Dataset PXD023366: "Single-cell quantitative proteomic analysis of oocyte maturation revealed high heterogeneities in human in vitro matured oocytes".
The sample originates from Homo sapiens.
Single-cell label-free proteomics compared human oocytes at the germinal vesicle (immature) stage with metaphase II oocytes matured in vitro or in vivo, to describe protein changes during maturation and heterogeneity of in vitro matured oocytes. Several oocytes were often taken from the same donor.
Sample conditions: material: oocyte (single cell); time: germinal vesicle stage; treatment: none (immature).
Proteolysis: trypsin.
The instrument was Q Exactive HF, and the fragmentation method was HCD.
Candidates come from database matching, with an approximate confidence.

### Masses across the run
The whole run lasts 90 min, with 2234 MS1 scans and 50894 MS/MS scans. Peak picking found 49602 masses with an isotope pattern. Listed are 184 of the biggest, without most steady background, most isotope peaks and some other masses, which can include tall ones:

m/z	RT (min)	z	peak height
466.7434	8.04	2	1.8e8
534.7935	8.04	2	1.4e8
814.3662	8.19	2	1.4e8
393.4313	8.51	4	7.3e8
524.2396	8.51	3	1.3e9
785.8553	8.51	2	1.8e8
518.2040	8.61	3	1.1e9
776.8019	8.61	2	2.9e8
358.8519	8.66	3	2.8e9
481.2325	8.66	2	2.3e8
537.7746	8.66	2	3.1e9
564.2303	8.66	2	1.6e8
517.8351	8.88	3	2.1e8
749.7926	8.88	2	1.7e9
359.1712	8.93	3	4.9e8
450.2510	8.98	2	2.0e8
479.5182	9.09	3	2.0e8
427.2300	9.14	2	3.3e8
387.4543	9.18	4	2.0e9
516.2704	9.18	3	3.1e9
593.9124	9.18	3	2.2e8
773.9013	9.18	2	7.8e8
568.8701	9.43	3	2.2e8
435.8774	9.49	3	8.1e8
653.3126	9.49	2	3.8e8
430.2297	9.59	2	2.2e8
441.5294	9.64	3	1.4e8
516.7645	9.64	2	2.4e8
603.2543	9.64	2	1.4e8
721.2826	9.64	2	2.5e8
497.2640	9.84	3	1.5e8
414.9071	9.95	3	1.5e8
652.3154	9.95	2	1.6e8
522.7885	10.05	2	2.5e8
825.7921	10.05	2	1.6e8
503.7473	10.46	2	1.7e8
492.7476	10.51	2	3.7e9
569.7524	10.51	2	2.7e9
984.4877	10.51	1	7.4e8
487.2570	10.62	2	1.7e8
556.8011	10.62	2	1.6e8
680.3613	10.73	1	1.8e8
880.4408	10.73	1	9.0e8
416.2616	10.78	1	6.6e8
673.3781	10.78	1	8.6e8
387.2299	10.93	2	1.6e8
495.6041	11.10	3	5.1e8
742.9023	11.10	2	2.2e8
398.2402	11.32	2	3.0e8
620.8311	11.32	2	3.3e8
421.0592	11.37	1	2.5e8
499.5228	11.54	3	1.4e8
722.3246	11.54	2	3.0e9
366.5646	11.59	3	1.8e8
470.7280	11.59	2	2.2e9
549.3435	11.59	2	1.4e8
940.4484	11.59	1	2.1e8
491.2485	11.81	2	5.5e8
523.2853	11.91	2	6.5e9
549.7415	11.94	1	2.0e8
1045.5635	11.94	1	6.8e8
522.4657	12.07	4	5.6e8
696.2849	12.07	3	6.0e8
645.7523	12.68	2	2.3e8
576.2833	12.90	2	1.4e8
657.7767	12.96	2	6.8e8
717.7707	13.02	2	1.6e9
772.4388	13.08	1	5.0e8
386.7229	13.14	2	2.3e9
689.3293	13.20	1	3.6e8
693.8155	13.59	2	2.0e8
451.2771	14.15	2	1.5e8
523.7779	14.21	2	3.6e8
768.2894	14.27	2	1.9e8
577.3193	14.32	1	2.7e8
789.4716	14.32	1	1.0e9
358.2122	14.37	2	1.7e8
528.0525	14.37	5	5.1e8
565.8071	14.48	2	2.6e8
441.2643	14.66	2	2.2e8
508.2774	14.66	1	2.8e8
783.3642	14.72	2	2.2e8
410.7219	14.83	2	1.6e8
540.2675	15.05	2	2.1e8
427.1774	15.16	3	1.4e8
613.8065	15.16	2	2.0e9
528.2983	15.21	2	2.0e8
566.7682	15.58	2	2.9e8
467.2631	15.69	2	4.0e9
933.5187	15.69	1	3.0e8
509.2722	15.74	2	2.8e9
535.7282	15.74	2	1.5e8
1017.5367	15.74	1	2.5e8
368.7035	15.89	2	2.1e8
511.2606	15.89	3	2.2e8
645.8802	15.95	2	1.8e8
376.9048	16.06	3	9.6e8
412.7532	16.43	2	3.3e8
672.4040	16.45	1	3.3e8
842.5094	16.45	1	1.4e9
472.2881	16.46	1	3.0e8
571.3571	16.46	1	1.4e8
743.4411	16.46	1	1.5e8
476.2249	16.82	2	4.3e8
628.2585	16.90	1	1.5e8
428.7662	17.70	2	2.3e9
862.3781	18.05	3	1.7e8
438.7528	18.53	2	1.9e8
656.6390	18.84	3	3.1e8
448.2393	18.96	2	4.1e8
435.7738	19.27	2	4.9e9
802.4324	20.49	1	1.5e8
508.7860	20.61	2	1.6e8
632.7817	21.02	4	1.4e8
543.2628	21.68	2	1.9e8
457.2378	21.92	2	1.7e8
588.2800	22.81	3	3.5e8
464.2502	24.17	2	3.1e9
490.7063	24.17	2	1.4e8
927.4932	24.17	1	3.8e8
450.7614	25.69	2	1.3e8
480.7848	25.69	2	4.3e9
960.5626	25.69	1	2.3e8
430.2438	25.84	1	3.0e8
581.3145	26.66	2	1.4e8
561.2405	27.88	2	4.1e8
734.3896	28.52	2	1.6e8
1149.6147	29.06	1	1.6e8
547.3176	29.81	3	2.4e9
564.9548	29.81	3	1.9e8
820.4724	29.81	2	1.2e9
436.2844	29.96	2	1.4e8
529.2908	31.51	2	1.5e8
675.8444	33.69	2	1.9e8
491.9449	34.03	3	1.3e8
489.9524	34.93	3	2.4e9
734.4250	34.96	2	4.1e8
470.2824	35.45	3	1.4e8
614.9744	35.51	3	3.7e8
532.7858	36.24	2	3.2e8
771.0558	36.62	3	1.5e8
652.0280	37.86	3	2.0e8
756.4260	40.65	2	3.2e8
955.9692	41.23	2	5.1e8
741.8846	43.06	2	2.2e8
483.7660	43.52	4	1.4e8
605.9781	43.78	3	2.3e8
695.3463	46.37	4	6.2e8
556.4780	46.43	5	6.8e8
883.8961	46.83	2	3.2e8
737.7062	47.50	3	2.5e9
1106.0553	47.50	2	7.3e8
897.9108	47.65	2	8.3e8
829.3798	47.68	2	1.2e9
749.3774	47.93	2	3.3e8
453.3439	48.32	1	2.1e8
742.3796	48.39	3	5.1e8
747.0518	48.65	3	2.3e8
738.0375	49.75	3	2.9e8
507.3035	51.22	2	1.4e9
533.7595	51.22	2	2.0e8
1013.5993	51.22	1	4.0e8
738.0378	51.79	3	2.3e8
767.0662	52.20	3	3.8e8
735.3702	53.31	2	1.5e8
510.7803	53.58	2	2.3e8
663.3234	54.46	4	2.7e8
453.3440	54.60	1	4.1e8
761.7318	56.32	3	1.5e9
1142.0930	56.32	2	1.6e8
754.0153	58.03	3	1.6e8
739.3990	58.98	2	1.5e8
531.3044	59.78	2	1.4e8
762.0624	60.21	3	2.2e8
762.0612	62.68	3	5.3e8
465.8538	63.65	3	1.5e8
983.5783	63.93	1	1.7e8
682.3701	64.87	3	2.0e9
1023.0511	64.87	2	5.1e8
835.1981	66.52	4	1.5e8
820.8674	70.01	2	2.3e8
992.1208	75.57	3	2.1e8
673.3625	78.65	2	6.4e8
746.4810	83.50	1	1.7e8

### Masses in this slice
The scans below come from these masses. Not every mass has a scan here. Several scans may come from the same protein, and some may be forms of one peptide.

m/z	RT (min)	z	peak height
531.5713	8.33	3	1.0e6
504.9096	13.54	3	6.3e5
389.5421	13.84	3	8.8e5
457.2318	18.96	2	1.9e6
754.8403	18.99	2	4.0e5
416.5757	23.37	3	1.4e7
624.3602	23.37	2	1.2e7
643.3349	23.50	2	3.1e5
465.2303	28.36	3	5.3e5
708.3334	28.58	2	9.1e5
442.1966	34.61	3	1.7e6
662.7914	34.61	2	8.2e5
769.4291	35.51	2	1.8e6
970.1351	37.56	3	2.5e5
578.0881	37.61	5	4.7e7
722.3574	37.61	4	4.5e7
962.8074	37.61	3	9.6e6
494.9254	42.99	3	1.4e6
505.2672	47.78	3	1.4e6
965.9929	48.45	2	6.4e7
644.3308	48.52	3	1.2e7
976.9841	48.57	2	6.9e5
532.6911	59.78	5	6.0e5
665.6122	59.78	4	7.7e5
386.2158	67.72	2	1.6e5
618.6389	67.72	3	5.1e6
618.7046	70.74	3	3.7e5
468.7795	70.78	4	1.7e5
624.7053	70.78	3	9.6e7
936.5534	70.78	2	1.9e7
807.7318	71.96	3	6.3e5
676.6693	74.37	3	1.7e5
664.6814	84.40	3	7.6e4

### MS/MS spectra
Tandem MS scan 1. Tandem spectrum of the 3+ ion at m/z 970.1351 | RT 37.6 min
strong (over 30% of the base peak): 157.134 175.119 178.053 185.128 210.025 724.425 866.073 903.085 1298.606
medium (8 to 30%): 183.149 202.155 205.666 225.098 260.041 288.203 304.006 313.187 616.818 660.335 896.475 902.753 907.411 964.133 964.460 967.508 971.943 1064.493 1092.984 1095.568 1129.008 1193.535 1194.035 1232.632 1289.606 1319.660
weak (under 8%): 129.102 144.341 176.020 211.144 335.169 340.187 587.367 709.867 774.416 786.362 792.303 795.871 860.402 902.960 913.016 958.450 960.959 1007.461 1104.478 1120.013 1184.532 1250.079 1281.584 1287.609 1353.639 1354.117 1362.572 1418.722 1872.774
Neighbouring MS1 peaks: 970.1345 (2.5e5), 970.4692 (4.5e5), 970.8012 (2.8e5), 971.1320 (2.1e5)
Possible sequences:
  ALQPLEEGEDEEKVSHQAGDHWLIR with a sodium ion in place of a proton (+21.982 Da) (unlocalised) (high, 90%)
From: Major vault protein (MVP, Q14764)
What each peak is:
175.12 y1
288.20 y2
587.37 y4
724.43 y5
896.48 y7
967.51 y8
1095.57 y9
1232.63 y10
616.82 y10(2+)
1319.66 y11
660.34 y11(2+)
1418.72 y12
709.87 y12(2+)
902.96 y15(2+)
1064.49 y18(2+)
1129.01 y19(2+)
1193.54 y20(2+)
1250.08 y21(2+)
1298.61 y22(2+)
866.07 y22(3+)
185.13 b2
313.19 b3
1104.48 b10
1362.57 b12
907.41 b16(2+)
1092.98 b20(2+)
1120.01 y19-18(2+)
1184.53 y20-18(2+)
1289.61 y22-18(2+)
1353.64 y23-18(2+)
1354.12 y23-17(2+)
786.36 b14-18(2+)
157.13 a2
964.13 parent-18(3+)
964.46 parent-17(3+)
183.15 int PL-28
211.14 int PL
225.10 int SH
340.19 int PLE
1194.04 y20(2+)+i

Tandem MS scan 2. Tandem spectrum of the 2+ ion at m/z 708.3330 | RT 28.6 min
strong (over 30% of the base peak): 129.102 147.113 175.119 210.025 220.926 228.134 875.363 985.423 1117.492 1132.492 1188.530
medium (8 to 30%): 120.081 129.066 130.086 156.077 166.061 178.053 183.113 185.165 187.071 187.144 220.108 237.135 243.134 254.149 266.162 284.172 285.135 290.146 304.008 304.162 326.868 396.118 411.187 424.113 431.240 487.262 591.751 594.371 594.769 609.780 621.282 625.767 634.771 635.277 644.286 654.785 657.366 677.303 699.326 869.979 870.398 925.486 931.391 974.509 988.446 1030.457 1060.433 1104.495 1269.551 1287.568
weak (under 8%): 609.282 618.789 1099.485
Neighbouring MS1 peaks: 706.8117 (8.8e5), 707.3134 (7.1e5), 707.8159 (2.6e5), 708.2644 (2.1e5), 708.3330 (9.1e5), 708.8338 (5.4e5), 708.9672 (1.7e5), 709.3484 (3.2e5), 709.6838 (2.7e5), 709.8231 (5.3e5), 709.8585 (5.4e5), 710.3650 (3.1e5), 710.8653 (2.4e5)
Possible sequences:
  GAVASVTFDDFHK plus a sodium ion in place of a proton (+21.982 Da), site not determined (high, 90%)
From: Major vault protein (MVP, Q14764)
What each peak is:
147.11 y1
284.17 y2
431.24 y3
931.39 y7
1030.46 y8
1117.49 y9
1188.53 y10
594.77 y10(2+)
129.07 b2
228.13 b3
985.42 b10
1132.49 b11
1269.55 b12
635.28 b12(2+)
129.10 y1-18
130.09 y1-17
266.16 y2-18
1099.49 y9-18
1104.50 a11
699.33 parent-18(2+)
285.14 int FH
120.08 imm F

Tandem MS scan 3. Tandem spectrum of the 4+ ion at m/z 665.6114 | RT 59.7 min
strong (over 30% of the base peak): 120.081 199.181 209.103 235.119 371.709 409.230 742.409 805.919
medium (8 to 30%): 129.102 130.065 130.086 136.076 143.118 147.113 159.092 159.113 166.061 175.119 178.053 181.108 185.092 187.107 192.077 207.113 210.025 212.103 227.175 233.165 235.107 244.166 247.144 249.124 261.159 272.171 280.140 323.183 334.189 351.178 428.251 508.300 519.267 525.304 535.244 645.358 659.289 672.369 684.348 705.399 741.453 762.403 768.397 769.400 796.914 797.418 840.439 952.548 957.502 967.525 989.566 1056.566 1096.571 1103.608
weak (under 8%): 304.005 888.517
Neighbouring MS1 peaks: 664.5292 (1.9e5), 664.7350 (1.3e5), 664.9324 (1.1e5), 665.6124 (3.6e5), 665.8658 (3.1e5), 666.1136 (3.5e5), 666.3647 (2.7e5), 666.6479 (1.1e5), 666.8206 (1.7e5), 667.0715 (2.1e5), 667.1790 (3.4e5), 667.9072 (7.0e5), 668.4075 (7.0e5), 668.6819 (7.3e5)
Possible sequences:
  AHAASVFLTLLHFDSPPIPHVPHR (very high, 99%)
From: Tubulin-specific chaperone D (TBCD, Q9BTW9)
What each peak is:
175.12 y1
409.23 y3
508.30 y4
645.36 y5
323.18 y5(2+)
742.41 y6
371.71 y6(2+)
428.25 y7(2+)
952.55 y8
525.30 y9(2+)
768.40 y13(2+)
209.10 b2
280.14 b3
351.18 b4
684.35 b7
762.40 b14(2+)
805.92 b15(2+)
672.37 b19(3+)
519.27 b6-18
796.91 b15-18(2+)
181.11 a2
159.11 int SV-28
185.09 int SP
187.11 int SV
199.18 int LL-28
227.18 int LL
233.17 int FL-28
235.12 int PH
247.14 int VF
261.16 int FL
334.19 int PHV
120.08 imm F
797.42 b15-18(2+)+i
Probable co-eluting peptide: IPNIYAIGDVVAGPM[+15.9949]LAHK, charge 3, m/z 665.70; its peaks: y1 147.11, y7 769.40, y8 840.44, b9 957.50, b10 1056.57

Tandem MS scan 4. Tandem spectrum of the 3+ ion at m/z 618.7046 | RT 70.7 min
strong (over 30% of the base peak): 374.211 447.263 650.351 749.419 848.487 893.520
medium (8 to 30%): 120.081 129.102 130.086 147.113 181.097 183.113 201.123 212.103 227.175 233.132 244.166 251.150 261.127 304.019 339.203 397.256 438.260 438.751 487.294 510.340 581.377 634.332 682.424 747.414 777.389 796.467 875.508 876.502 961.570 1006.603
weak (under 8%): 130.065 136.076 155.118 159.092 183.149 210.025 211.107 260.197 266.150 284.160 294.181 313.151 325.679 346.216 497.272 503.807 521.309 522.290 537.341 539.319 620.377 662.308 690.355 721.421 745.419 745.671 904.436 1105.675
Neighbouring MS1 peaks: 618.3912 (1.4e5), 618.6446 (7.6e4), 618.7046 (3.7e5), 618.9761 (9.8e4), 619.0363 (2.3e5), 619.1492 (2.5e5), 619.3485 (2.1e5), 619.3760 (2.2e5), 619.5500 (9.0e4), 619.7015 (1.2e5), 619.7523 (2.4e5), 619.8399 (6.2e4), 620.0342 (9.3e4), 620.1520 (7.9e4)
Possible sequences:
  D[-18.0106]ITPLQVVLPNTALHLK (moderate, 75%)
  DIT[-18.0106]PLQVVLPNTALHLK (very low, 10%)
  another sequence or form (very low, 15%)
The site of the modification is ambiguous.
From: Major vault protein (MVP, Q14764)
What each peak is, assuming the first:
147.11 y1
260.20 y2
397.26 y3
510.34 y4
581.38 y5
682.42 y6
796.47 y7
893.52 y8
447.26 y8(2+)
1006.60 y9
503.81 y9(2+)
1105.68 y10
211.11 b2
522.29 b5
650.35 b6
749.42 b7
848.49 b8
961.57 b9
129.10 y1-18
130.09 y1-17
875.51 y8-18
876.50 y8-17
438.26 y8-18(2+)
438.75 y8-17(2+)
183.11 a2
284.16 a3
721.42 a7
212.10 int PN
251.15 int LH
313.15 int PNT
339.20 int PLQ
497.27 int PNTAL
537.34 int PLQVV
634.33 int PNTALH

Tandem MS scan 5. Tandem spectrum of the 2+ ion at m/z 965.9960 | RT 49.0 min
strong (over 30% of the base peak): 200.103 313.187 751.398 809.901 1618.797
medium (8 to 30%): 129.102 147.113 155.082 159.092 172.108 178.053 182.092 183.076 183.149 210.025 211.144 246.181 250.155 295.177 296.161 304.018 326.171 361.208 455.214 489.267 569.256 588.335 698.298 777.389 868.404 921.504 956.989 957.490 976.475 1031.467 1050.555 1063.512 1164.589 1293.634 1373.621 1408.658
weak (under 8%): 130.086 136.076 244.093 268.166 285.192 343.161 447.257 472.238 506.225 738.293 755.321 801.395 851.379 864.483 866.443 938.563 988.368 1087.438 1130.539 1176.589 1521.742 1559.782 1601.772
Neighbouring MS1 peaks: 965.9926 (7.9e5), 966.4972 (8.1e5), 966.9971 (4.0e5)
Possible sequences:
  QAIPLDENEGIYVQDVK (very high, 99%)
From: Major vault protein (MVP, Q14764)
What each peak is:
147.11 y1
246.18 y2
361.21 y3
489.27 y4
588.34 y5
751.40 y6
864.48 y7
921.50 y8
1050.56 y9
1164.59 y10
1293.63 y11
1408.66 y12
1521.74 y13
1618.80 y14
809.90 y14(2+)
866.44 y15(2+)
200.10 b2
313.19 b3
129.10 y1-18
130.09 y1-17
472.24 y4-17
1601.77 y14-17
801.40 y14-17(2+)
182.09 b2-18
183.08 b2-17
295.18 b3-18
296.16 b3-17
172.11 a2
285.19 a3
956.99 parent-18(2+)
183.15 int IP-28
211.14 int IP
244.09 int EN
326.17 int PLD
343.16 int VQD
455.21 int PLDE
506.23 int YVQD
569.26 int PLDEN
698.30 int PLDENE
136.08 imm Y
957.49 parent-18(2+)+i

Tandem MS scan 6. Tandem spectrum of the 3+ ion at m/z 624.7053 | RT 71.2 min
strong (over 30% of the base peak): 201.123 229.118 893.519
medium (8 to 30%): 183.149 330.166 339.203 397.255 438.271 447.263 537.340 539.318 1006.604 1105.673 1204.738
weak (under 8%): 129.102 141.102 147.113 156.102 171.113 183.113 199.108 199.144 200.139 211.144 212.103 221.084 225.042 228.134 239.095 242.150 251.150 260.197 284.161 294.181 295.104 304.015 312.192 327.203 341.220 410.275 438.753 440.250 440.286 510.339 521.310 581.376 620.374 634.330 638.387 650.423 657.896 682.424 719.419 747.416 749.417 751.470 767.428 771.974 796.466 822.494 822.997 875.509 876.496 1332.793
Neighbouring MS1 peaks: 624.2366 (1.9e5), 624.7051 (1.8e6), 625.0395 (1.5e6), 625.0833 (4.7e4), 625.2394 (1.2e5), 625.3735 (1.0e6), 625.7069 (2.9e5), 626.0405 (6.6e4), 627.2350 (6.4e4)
Possible sequences:
  DITPLQVVLPNTALHLK (very high, 99%)
From: Major vault protein (MVP, Q14764)
What each peak is:
147.11 y1
260.20 y2
397.26 y3
510.34 y4
581.38 y5
682.42 y6
796.47 y7
893.52 y8
447.26 y8(2+)
1006.60 y9
1105.67 y10
1204.74 y11
1332.79 y12
771.97 y14(2+)
822.49 y15(2+)
229.12 b2
330.17 b3
767.43 b7
129.10 y1-18
875.51 y8-18
876.50 y8-17
438.75 y8-17(2+)
657.90 y12-18(2+)
749.42 b7-18
201.12 a2
171.11 int TP-28
183.15 int PL-28
199.11 int TP
199.14 int VV
200.14 int QV-28
211.14 int PL
212.10 int PN
228.13 int QV
242.15 int LQ
251.15 int LH
294.18 int ITP-18
312.19 int ITP
327.20 int QVV
339.20 int PLQ
341.22 int LQV
438.27 int PLQV
440.25 int TPLQ
440.29 int LQVV
537.34 int PLQVV
634.33 int PNTALH
650.42 int PLQVVL
823.00 y15(2+)+i

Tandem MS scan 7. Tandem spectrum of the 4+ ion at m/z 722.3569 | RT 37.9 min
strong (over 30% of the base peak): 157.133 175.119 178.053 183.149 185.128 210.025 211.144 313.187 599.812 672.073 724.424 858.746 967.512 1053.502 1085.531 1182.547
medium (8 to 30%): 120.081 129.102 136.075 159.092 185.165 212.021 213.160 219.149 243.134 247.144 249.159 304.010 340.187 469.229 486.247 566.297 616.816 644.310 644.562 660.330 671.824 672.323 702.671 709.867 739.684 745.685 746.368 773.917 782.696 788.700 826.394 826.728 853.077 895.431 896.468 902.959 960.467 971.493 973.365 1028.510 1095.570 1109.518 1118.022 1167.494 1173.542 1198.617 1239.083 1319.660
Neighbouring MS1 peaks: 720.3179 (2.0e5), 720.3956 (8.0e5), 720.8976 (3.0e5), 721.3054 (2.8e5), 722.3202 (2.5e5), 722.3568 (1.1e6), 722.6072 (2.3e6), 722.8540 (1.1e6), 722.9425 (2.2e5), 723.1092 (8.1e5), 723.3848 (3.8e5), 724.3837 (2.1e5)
Relative to scan 1, the neutral mass is about 21.98 Da lighter. Shared peaks include that scan's y7, y8, y9, y10(2+), y11, y11(2+), y12(2+) and y15(2+). Moved by the same mass, divided by the ion's charge: scan 1's y18(2+) to 1053.50, y19(2+) to 1118.02, y20(2+) to 1182.55, y21(2+) to 1239.08, y22(3+) to 858.75.
Possible sequences:
  ALQPLEEGEDEEKVSHQAGDHWLIR (very high, 99%)
From: Major vault protein (MVP, Q14764)
What each peak is:
175.12 y1
724.42 y5
896.47 y7
967.51 y8
1095.57 y9
616.82 y10(2+)
1319.66 y11
660.33 y11(2+)
709.87 y12(2+)
773.92 y13(2+)
902.96 y15(2+)
1053.50 y18(2+)
702.67 y18(3+)
1118.02 y19(2+)
745.69 y19(3+)
1182.55 y20(2+)
788.70 y20(3+)
1239.08 y21(2+)
826.39 y21(3+)
858.75 y22(3+)
644.31 y22(4+)
185.13 b2
313.19 b3
1109.52 y19-17(2+)
1173.54 y20-18(2+)
157.13 a2
183.15 int PL-28
211.14 int PL
243.13 int LE
340.19 int PLE
469.23 int PLEE
159.09 imm W
644.56 y22(4+)+i
826.73 y21(3+)+i

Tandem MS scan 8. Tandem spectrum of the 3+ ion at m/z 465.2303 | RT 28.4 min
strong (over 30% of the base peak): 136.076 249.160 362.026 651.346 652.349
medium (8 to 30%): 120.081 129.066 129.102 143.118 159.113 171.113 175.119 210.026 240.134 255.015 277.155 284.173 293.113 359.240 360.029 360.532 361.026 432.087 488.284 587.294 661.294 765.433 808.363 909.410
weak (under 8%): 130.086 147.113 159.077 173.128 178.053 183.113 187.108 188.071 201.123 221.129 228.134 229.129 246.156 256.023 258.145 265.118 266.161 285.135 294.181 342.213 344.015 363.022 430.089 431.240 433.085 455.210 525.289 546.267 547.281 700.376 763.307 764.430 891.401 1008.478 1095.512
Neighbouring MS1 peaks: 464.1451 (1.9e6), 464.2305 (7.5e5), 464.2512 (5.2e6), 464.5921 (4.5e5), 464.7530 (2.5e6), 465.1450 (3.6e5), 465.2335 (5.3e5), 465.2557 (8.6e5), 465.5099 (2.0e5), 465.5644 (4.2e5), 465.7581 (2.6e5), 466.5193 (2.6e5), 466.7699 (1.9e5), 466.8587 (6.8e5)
Relative to scan 2, this peptide measures about 21.98 Da lighter. The peaks in common include that scan's b2, b3, y1, y2 and y3. Shifted by that mass: scan 2's y7 to 909.41, y8 to 1008.48, y9 to 1095.51.
Possible sequences:
  GAVASVTFDDFHK (very high, 99%)
From: Major vault protein (MVP, Q14764)
What each peak is:
147.11 y1
284.17 y2
431.24 y3
546.27 y4
661.29 y5
808.36 y6
909.41 y7
455.21 y7(2+)
1008.48 y8
1095.51 y9
129.07 b2
228.13 b3
129.10 y1-18
130.09 y1-17
266.16 y2-18
891.40 y7-18
120.08 imm F

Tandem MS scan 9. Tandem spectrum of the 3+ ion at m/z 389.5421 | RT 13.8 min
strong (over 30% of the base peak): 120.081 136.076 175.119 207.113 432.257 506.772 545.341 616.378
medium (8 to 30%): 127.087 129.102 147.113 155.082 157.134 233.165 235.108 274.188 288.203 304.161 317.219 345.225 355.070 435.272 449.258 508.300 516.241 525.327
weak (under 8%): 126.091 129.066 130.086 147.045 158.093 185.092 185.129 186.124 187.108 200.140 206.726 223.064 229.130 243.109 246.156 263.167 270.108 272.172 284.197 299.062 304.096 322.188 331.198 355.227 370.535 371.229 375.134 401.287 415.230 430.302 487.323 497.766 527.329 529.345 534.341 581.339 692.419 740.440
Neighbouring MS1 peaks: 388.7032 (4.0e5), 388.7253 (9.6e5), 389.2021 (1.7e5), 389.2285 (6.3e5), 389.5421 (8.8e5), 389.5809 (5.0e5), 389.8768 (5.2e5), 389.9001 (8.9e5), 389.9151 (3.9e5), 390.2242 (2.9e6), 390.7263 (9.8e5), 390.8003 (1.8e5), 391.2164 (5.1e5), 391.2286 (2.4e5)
Possible sequences:
  GPDGMALPRPR (very high, 99%)
From: Major vault protein (MVP, Q14764)
What each peak is:
175.12 y1
272.17 y2
525.33 y4
263.17 y4(2+)
355.23 y6(2+)
449.26 y8(2+)
506.77 y9(2+)
370.54 y10(3+)
155.08 b2
270.11 b3
158.09 y1-17
508.30 y4-17
692.42 y6-17
497.77 y9-18(2+)
127.09 a2
304.10 int DGM
375.13 int DGMA

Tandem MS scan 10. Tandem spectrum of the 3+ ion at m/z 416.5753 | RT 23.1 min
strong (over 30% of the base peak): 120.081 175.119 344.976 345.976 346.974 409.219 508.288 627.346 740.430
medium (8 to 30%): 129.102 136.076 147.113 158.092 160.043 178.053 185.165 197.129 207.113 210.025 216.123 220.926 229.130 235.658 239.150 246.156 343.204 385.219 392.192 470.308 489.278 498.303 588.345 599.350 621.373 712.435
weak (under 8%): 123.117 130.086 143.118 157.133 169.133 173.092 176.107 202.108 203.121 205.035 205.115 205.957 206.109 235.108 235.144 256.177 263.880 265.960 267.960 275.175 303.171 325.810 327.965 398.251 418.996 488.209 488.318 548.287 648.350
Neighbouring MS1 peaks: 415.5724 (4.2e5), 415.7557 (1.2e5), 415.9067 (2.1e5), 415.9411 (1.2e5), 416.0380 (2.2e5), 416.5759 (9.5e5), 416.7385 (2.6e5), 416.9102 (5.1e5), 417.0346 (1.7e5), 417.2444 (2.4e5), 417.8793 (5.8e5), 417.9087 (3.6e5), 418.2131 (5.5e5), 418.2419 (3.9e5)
Possible sequences:
  VRELELVYAR (very high, 99%)
From: Major vault protein (MVP, Q14764)
What each peak is:
175.12 y1
246.16 y2
409.22 y3
205.12 y3(2+)
508.29 y4
621.37 y5
256.18 b2
385.22 b3
498.30 b4
627.35 b5
740.43 b6
158.09 y1-17
229.13 y2-17
392.19 y3-17
239.15 b2-17
120.08 b2-17(2+)
470.31 a4
599.35 a5
712.44 a6
207.11 int YA-28
235.11 int YA
136.08 imm Y

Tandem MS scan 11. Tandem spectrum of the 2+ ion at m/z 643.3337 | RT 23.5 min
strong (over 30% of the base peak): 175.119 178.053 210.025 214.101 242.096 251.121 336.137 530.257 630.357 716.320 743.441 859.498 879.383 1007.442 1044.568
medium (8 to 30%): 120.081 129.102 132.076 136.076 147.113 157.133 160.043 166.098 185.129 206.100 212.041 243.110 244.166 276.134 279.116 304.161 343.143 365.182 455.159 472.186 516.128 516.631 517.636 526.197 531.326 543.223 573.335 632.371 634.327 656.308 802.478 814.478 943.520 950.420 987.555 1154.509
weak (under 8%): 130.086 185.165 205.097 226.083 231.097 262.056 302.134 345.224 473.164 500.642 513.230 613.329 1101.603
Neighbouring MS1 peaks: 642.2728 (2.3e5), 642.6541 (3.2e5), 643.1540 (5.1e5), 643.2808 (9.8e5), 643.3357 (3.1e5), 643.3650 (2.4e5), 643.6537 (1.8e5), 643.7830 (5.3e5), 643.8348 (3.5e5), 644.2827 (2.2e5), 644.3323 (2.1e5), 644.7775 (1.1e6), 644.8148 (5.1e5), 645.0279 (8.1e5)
Possible sequences: no confident match

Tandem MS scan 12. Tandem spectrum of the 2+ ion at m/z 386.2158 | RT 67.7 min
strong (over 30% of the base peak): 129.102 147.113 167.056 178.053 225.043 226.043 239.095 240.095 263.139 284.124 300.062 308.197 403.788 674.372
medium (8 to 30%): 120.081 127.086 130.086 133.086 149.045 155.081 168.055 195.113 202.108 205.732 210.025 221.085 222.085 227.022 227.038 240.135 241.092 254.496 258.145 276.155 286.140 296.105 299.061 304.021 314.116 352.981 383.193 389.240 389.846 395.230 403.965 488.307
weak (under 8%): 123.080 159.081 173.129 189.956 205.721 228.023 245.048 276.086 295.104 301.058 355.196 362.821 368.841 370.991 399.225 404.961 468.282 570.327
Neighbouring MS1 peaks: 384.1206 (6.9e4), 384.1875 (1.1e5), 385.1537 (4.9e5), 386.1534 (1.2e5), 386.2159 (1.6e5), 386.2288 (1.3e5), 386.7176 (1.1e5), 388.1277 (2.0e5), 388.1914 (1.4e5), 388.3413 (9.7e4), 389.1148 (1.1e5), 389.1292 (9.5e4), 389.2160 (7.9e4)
Possible sequences:
  PGEVLEK (very high, 99%)
From: Major vault protein (MVP, Q14764)
What each peak is:
147.11 y1
276.16 y2
389.24 y3
488.31 y4
674.37 y6
155.08 b2
284.12 b3
383.19 b4
129.10 y1-18
130.09 y1-17
258.15 y2-18
127.09 a2
355.20 a4
286.14 int GEV
399.23 int GEVL

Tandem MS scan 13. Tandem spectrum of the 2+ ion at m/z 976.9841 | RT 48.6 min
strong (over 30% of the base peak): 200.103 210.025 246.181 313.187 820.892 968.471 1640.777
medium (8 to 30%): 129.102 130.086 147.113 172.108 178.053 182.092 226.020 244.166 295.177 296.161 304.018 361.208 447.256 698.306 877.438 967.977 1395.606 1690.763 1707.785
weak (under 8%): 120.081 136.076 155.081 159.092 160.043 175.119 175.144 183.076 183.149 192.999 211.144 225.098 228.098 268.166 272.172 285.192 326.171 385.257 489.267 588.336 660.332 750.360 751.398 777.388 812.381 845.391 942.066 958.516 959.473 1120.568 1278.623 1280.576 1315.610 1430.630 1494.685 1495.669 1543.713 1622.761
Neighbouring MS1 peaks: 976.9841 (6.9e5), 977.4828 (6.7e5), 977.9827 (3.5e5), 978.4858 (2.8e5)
Relative to scan 5, this peptide measures about 21.98 Da heavier. Recurring here: that scan's b2, b3, y1, y2, y3, y4, y5 and y6. Shifted by that mass, divided by the ion's charge: that scan's y11 to 1315.61, y12 to 1430.63, y13 to 1543.71, y14 to 1640.78, y14(2+) to 820.89.
Possible sequences:
  QAIPLDENEGIYVQDVK and a sodium ion in place of a proton (+21.982 Da), position not fixed by the fragments (high, 90%)
From: Major vault protein (MVP, Q14764)
What each peak is:
147.11 y1
246.18 y2
361.21 y3
489.27 y4
588.34 y5
751.40 y6
1315.61 y11
1430.63 y12
1543.71 y13
1640.78 y14
820.89 y14(2+)
877.44 y15(2+)
200.10 b2
313.19 b3
1707.79 b15
129.10 y1-18
130.09 y1-17
1622.76 y14-18
812.38 y14-17(2+)
182.09 b2-18
183.08 b2-17
295.18 b3-18
296.16 b3-17
750.36 b7-17
1690.76 b15-17
172.11 a2
285.19 a3
967.98 parent-18(2+)
968.47 parent-17(2+)
183.15 int IP-28
211.14 int IP
326.17 int PLD
136.08 imm Y

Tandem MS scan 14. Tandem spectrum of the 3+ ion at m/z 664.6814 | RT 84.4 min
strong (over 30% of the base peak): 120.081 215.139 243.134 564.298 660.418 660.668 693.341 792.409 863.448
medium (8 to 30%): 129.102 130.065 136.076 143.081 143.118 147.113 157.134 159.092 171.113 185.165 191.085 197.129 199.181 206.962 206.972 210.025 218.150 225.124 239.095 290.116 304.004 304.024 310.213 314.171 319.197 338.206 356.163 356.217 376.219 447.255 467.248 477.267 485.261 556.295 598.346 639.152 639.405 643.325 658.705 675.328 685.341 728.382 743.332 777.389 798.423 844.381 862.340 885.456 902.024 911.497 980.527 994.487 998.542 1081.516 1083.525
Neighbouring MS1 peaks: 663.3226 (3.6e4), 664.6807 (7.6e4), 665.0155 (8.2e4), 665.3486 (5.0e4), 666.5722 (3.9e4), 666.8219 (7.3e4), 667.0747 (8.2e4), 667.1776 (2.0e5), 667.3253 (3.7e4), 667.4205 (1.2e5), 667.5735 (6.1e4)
Possible sequences:
  ELLELEALSMAVESTGTAK (very high, 99%)
From: Major vault protein (MVP, Q14764)
What each peak is:
147.11 y1
218.15 y2
319.20 y3
376.22 y4
477.27 y5
564.30 y6
693.34 y7
792.41 y8
863.45 y9
994.49 y10
1081.52 y11
243.13 b2
356.22 b3
485.26 b4
598.35 b5
798.42 b7
998.54 b9
129.10 y1-18
675.33 y7-18
225.12 b2-18
338.21 b3-18
467.25 b4-18
980.53 b9-18
215.14 a2
143.12 int AV-28
171.11 int AV
290.12 int SMA
314.17 int LEA

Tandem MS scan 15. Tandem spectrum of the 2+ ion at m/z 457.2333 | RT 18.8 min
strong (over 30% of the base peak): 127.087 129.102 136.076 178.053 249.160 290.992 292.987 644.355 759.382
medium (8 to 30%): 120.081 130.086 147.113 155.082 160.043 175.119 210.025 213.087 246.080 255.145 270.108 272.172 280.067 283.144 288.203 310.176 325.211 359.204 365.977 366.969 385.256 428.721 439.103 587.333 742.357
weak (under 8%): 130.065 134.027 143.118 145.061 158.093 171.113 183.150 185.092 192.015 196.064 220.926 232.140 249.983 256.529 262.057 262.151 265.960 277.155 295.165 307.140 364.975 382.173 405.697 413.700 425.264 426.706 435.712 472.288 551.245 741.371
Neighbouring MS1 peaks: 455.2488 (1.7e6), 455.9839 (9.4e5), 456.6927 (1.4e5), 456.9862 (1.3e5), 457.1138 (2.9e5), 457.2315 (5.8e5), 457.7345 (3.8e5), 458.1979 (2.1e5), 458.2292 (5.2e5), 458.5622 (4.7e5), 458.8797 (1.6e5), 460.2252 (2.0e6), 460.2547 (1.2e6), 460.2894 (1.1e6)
Against scan 9, this peptide measures about 253.15 Da lighter. Recurring here: that scan's b2, b3, y1 and y2.
Possible sequences:
  GPDGMALPR (very high, 99%)
From: Major vault protein (MVP, Q14764)
What each peak is:
175.12 y1
272.17 y2
385.26 y3
587.33 y5
644.36 y6
759.38 y7
428.72 y8(2+)
155.08 b2
270.11 b3
158.09 y1-17
255.15 y2-17
741.37 y7-18
742.36 y7-17
127.09 a2

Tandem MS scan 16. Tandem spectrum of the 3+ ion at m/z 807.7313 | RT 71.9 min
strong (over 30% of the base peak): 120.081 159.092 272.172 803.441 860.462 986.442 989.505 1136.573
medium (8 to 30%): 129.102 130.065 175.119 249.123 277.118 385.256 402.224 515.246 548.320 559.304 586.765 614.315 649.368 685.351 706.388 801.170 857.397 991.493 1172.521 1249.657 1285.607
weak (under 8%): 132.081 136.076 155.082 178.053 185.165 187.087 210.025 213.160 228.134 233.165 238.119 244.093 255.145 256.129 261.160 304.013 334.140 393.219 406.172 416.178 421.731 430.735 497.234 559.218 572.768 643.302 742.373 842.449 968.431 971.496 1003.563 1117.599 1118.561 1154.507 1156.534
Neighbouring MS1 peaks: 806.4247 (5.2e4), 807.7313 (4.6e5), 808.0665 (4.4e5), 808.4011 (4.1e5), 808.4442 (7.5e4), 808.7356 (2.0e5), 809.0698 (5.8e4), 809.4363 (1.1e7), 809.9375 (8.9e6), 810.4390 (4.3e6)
Possible sequences:
  DGDKVVAGDEWLFEGPGTYIPR (very high, 99%)
From: Major vault protein (MVP, Q14764)
What each peak is:
175.12 y1
272.17 y2
385.26 y3
548.32 y4
649.37 y5
706.39 y6
803.44 y7
402.22 y7(2+)
860.46 y8
430.74 y8(2+)
989.51 y9
1136.57 y10
1249.66 y11
416.18 b4
515.25 b5
614.32 b6
685.35 b7
742.37 b8
857.40 b9
986.44 b10
1172.52 b11
586.77 b11(2+)
1285.61 b12
643.30 b12(2+)
255.15 y2-17
393.22 y7-18(2+)
842.45 y8-18
421.73 y8-18(2+)
971.50 y9-18
1118.56 y10-18
497.23 b5-18
249.12 b5-18(2+)
968.43 b10-18
1154.51 b11-18
155.08 int GP
228.13 int VAG
233.17 int LF-28
238.12 int PGT-18
244.09 int AGD
256.13 int PGT
261.16 int LF
277.12 int FE
334.14 int FEG
120.08 imm F
136.08 imm Y
159.09 imm W

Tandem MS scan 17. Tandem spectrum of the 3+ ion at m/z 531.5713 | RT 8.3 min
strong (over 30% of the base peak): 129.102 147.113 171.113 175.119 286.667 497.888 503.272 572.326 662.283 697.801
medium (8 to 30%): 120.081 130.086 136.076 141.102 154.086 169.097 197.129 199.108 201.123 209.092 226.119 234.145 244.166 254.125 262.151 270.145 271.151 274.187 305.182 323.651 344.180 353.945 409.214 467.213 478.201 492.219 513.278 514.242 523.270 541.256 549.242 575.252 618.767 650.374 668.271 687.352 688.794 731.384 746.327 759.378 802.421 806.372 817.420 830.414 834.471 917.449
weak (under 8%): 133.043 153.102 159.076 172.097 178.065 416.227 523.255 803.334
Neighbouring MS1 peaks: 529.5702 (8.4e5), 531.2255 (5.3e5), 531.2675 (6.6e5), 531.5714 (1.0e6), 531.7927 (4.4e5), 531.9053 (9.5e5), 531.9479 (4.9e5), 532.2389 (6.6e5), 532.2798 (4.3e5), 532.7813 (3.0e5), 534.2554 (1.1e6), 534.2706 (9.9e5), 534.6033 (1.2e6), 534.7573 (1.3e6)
Possible sequences:
  TPASSSEMDDGPSRR (very high, 99%)
From: Probable ATP-dependent RNA helicase DDX4 (DDX4, Q9NQI0)
What each peak is:
175.12 y1
572.33 y5
286.67 y5(2+)
687.35 y6
344.18 y6(2+)
467.21 y8(2+)
575.25 y10(2+)
618.77 y11(2+)
662.28 y12(2+)
697.80 y13(2+)
746.33 y14(2+)
497.89 y14(3+)
199.11 b2
270.15 b3
688.79 y13-18(2+)
171.11 a2
Probable co-eluting peptide: NRDYPLASK, charge 2, m/z 532.28; its peaks: y1 147.11, y2 234.15, b2 271.15, y3 305.18, b4 549.24, b6 759.38, b7 830.41, b8 917.45

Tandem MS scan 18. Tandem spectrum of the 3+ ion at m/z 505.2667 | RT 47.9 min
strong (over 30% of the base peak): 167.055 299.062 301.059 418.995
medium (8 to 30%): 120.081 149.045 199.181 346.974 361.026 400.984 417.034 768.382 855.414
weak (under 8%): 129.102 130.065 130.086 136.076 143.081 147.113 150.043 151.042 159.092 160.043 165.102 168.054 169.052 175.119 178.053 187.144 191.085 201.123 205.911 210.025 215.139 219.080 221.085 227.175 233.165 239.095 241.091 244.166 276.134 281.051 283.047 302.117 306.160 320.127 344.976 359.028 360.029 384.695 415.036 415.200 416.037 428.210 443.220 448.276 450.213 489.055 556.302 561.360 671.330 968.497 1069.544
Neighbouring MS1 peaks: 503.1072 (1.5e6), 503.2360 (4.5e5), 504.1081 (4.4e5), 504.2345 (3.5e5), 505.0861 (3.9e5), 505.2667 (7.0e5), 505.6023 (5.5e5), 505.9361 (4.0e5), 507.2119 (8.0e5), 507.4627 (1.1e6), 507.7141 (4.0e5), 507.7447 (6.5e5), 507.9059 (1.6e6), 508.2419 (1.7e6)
Possible sequences:
  LLSMTLSPDLHMR (very high, 99%)
From: Tubulin-specific chaperone D (TBCD, Q9BTW9)
What each peak is:
175.12 y1
306.16 y2
443.22 y3
556.30 y4
671.33 y5
768.38 y6
384.70 y6(2+)
855.41 y7
428.21 y7(2+)
968.50 y8
1069.54 y9
227.18 b2
199.18 a2

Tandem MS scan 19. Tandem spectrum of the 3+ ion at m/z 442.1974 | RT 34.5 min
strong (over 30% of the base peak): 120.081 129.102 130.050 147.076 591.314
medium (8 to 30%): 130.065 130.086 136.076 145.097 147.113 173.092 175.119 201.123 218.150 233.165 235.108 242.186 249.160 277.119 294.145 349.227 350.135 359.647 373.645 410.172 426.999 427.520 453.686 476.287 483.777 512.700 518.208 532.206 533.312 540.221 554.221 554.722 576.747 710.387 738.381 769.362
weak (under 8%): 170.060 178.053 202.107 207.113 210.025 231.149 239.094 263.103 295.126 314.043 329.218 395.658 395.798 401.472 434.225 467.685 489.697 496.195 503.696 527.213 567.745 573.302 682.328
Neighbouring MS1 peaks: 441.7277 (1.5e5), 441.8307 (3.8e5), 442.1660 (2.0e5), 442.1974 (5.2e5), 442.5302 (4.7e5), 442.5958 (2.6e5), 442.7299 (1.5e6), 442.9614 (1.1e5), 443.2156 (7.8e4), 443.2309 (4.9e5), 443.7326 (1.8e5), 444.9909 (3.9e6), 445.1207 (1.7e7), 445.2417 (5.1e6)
Possible sequences:
  TAVFGFETSEAK plus a calcium ion in place of two protons (+37.947 Da), site not determined (high, 90%)
From: Major vault protein (MVP, Q14764)
What each peak is:
147.11 y1
218.15 y2
434.23 y4
527.21 y9(2+)
576.75 y10(2+)
173.09 b2
129.10 y1-18
130.09 y1-17
201.12 y2-17
518.21 y9-18(2+)
567.75 y10-18(2+)
145.10 a2
120.08 imm F

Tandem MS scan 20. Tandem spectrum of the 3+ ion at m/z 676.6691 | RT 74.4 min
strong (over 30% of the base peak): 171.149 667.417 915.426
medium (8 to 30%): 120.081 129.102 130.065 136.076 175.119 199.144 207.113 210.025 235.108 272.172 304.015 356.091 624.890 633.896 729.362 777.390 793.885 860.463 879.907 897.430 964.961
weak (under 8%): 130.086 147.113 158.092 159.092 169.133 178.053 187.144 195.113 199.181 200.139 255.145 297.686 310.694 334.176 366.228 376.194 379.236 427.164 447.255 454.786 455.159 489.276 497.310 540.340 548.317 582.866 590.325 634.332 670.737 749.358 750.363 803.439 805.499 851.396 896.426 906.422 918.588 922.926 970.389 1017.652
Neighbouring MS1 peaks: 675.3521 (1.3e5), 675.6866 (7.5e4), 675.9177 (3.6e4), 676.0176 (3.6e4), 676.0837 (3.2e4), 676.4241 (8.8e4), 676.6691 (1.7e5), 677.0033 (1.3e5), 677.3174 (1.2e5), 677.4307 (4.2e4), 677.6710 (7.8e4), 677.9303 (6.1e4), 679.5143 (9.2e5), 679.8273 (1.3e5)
Against scan 16, the neutral mass is about 393.19 Da lighter. Recurring here: that scan's y1, y2, y4, y7 and y8.
Possible sequences:
  VVAGDEWLFEGPGTYIPR + a sodium ion in place of a proton (+21.982 Da) (site open) (high, 90%)
From: Major vault protein (MVP, Q14764)
What each peak is:
175.12 y1
272.17 y2
548.32 y4
803.44 y7
860.46 y8
793.89 y13(2+)
851.40 y14(2+)
879.91 y15(2+)
915.43 y16(2+)
964.96 y17(2+)
199.14 b2
158.09 y1-17
255.15 y2-17
906.42 y16-18(2+)
171.15 a2
120.08 imm F
136.08 imm Y
159.09 imm W

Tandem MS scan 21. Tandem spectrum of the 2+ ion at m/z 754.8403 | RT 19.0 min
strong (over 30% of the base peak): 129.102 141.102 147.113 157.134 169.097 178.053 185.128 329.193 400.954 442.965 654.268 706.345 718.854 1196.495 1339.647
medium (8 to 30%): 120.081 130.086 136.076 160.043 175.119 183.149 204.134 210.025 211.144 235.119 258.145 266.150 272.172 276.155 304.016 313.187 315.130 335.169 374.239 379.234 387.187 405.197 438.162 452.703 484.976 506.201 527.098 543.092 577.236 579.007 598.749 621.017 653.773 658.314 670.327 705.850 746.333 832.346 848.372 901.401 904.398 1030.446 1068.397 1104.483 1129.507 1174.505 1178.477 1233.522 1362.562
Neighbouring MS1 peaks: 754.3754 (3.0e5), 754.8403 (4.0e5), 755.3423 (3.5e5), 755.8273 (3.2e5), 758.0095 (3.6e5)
Possible sequences:
  ALQPLEEGEDEEK with a sodium ion in place of a proton (+21.982 Da); the site is not settled (low, 40%)
  another sequence or form (low, 60%)
From: Major vault protein (MVP, Q14764), if the peptide is right
What each peak is:
147.11 y1
276.16 y2
405.20 y3
1196.50 y10
598.75 y10(2+)
185.13 b2
313.19 b3
1104.48 b10
1233.52 b11
1362.56 b12
129.10 y1-18
130.09 y1-17
258.15 y2-18
387.19 y3-18
1178.48 y10-18
653.77 y11-18(2+)
654.27 y11-17(2+)
157.13 a2
746.33 parent-17(2+)

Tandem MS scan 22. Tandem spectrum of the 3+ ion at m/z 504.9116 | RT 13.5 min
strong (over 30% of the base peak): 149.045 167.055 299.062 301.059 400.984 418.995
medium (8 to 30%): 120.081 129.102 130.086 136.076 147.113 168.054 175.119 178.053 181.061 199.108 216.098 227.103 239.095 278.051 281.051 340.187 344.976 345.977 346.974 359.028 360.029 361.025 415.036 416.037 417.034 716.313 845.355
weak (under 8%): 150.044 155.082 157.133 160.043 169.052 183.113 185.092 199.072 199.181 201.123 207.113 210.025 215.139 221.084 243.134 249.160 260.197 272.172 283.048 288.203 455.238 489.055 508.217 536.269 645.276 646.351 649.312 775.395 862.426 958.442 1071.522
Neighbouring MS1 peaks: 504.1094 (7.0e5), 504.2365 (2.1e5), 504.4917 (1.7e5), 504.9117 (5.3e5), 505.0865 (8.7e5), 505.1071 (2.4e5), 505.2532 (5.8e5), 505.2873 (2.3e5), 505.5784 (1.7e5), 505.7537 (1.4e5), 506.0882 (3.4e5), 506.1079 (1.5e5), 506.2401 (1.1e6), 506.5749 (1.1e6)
Possible sequences:
  SQPELIEAHTCER (high, 90%)
From: Tubulin-specific chaperone D (TBCD, Q9BTW9)
What each peak is:
175.12 y1
508.22 y4
645.28 y5
716.31 y6
845.36 y7
958.44 y8
1071.52 y9
536.27 y9(2+)
649.31 y11(2+)
216.10 b2
199.07 b2-17

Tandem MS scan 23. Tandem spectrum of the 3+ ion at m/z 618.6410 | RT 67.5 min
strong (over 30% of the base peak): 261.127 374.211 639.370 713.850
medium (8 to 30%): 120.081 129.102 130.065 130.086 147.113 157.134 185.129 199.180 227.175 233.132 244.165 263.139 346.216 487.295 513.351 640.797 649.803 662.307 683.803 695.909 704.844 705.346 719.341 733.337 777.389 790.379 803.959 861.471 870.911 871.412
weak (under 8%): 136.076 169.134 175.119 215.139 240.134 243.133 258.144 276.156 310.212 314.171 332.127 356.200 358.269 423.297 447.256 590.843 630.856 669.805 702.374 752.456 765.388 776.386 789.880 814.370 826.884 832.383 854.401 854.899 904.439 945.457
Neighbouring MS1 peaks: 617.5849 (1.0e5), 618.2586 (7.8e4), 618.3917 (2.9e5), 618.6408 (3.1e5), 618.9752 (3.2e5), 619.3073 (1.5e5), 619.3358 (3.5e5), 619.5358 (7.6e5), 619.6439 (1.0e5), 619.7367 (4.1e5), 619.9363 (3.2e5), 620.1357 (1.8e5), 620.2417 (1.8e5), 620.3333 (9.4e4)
Possible sequences:
  LAQDPFPLYPGEVLEK plus a potassium ion in place of a proton (+37.956 Da), site not determined (low, 40%)
  another sequence or form (low, 60%)
From: Major vault protein (MVP, Q14764), if the peptide is right
What each peak is:
147.11 y1
276.16 y2
713.85 y12(2+)
870.91 y15(2+)
185.13 b2
129.10 y1-18
130.09 y1-17
258.14 y2-18
704.84 y12-18(2+)
705.35 y12-17(2+)
826.88 y14-17(2+)
157.13 a2
120.08 imm F
136.08 imm Y
871.41 y15(2+)+i

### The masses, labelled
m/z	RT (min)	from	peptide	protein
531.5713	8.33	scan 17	TPASSSEMDDGPSRR	DDX4
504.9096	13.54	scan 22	SQPELIEAHTCER	TBCD
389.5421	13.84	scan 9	GPDGMALPRPR	MVP
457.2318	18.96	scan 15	GPDGMALPR	MVP
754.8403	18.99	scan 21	ALQPLEEGEDEEK + a sodium ion in place of a proton (+21.982 Da) (site open) (only a guess)	MVP, if the peptide is right
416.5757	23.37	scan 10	VRELELVYAR	MVP
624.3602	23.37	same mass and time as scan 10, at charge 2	VRELELVYAR	MVP
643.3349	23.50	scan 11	unknown	-
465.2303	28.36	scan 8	GAVASVTFDDFHK	MVP
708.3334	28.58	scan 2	GAVASVTFDDFHK with a sodium ion in place of a proton (+21.982 Da); the site is not settled	MVP
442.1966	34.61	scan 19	TAVFGFETSEAK, carrying a calcium ion in place of two protons (+37.947 Da) at an undetermined site	MVP
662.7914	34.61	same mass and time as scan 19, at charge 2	TAVFGFETSEAK plus a calcium ion in place of two protons (+37.947 Da), site not determined	MVP
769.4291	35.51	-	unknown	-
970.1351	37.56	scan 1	ALQPLEEGEDEEKVSHQAGDHWLIR + a sodium ion in place of a proton (+21.982 Da) (site open)	MVP
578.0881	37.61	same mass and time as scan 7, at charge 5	ALQPLEEGEDEEKVSHQAGDHWLIR	MVP
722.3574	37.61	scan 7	ALQPLEEGEDEEKVSHQAGDHWLIR	MVP
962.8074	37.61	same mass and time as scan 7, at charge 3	ALQPLEEGEDEEKVSHQAGDHWLIR	MVP
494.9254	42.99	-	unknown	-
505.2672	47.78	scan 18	LLSMTLSPDLHMR	TBCD
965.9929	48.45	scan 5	QAIPLDENEGIYVQDVK	MVP
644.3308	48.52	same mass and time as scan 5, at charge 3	QAIPLDENEGIYVQDVK	MVP
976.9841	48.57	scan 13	QAIPLDENEGIYVQDVK with a sodium ion in place of a proton (+21.982 Da) (unlocalised)	MVP
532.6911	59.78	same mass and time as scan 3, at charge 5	AHAASVFLTLLHFDSPPIPHVPHR	TBCD
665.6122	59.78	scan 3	AHAASVFLTLLHFDSPPIPHVPHR	TBCD
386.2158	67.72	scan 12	PGEVLEK	MVP
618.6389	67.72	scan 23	LAQDPFPLYPGEVLEK with a potassium ion in place of a proton (+37.956 Da) (unlocalised) (only a guess)	MVP, if the peptide is right
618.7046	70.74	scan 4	D[-18.0106]ITPLQVVLPNTALHLK (site uncertain)	MVP
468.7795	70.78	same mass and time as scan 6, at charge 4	DITPLQVVLPNTALHLK	MVP
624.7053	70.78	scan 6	DITPLQVVLPNTALHLK	MVP
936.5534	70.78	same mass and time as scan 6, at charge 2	DITPLQVVLPNTALHLK	MVP
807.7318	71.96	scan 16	DGDKVVAGDEWLFEGPGTYIPR	MVP
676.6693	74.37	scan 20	VVAGDEWLFEGPGTYIPR plus a sodium ion in place of a proton (+21.982 Da), site not determined	MVP
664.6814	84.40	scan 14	ELLELEALSMAVESTGTAK	MVP

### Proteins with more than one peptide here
- Scans 1, 2, 4, 5, 6, 7, 8, 9, 10, 12, 13, 14, 15, 16, 19 and 20: 12 peptides of Major vault protein (MVP, Q14764). These scans cover residues 101-124, 133-154, 336-360, 378-394, 581-593, 601-623, 705-723 and 765-774 of its 893 residues. Scans 21 and 23 may belong here too.
- Scans 3, 18 and 22: 3 peptides of Tubulin-specific chaperone D (TBCD, Q9BTW9). These scans cover residues 606-618, 889-901 and 919-942 of its 1192 residues.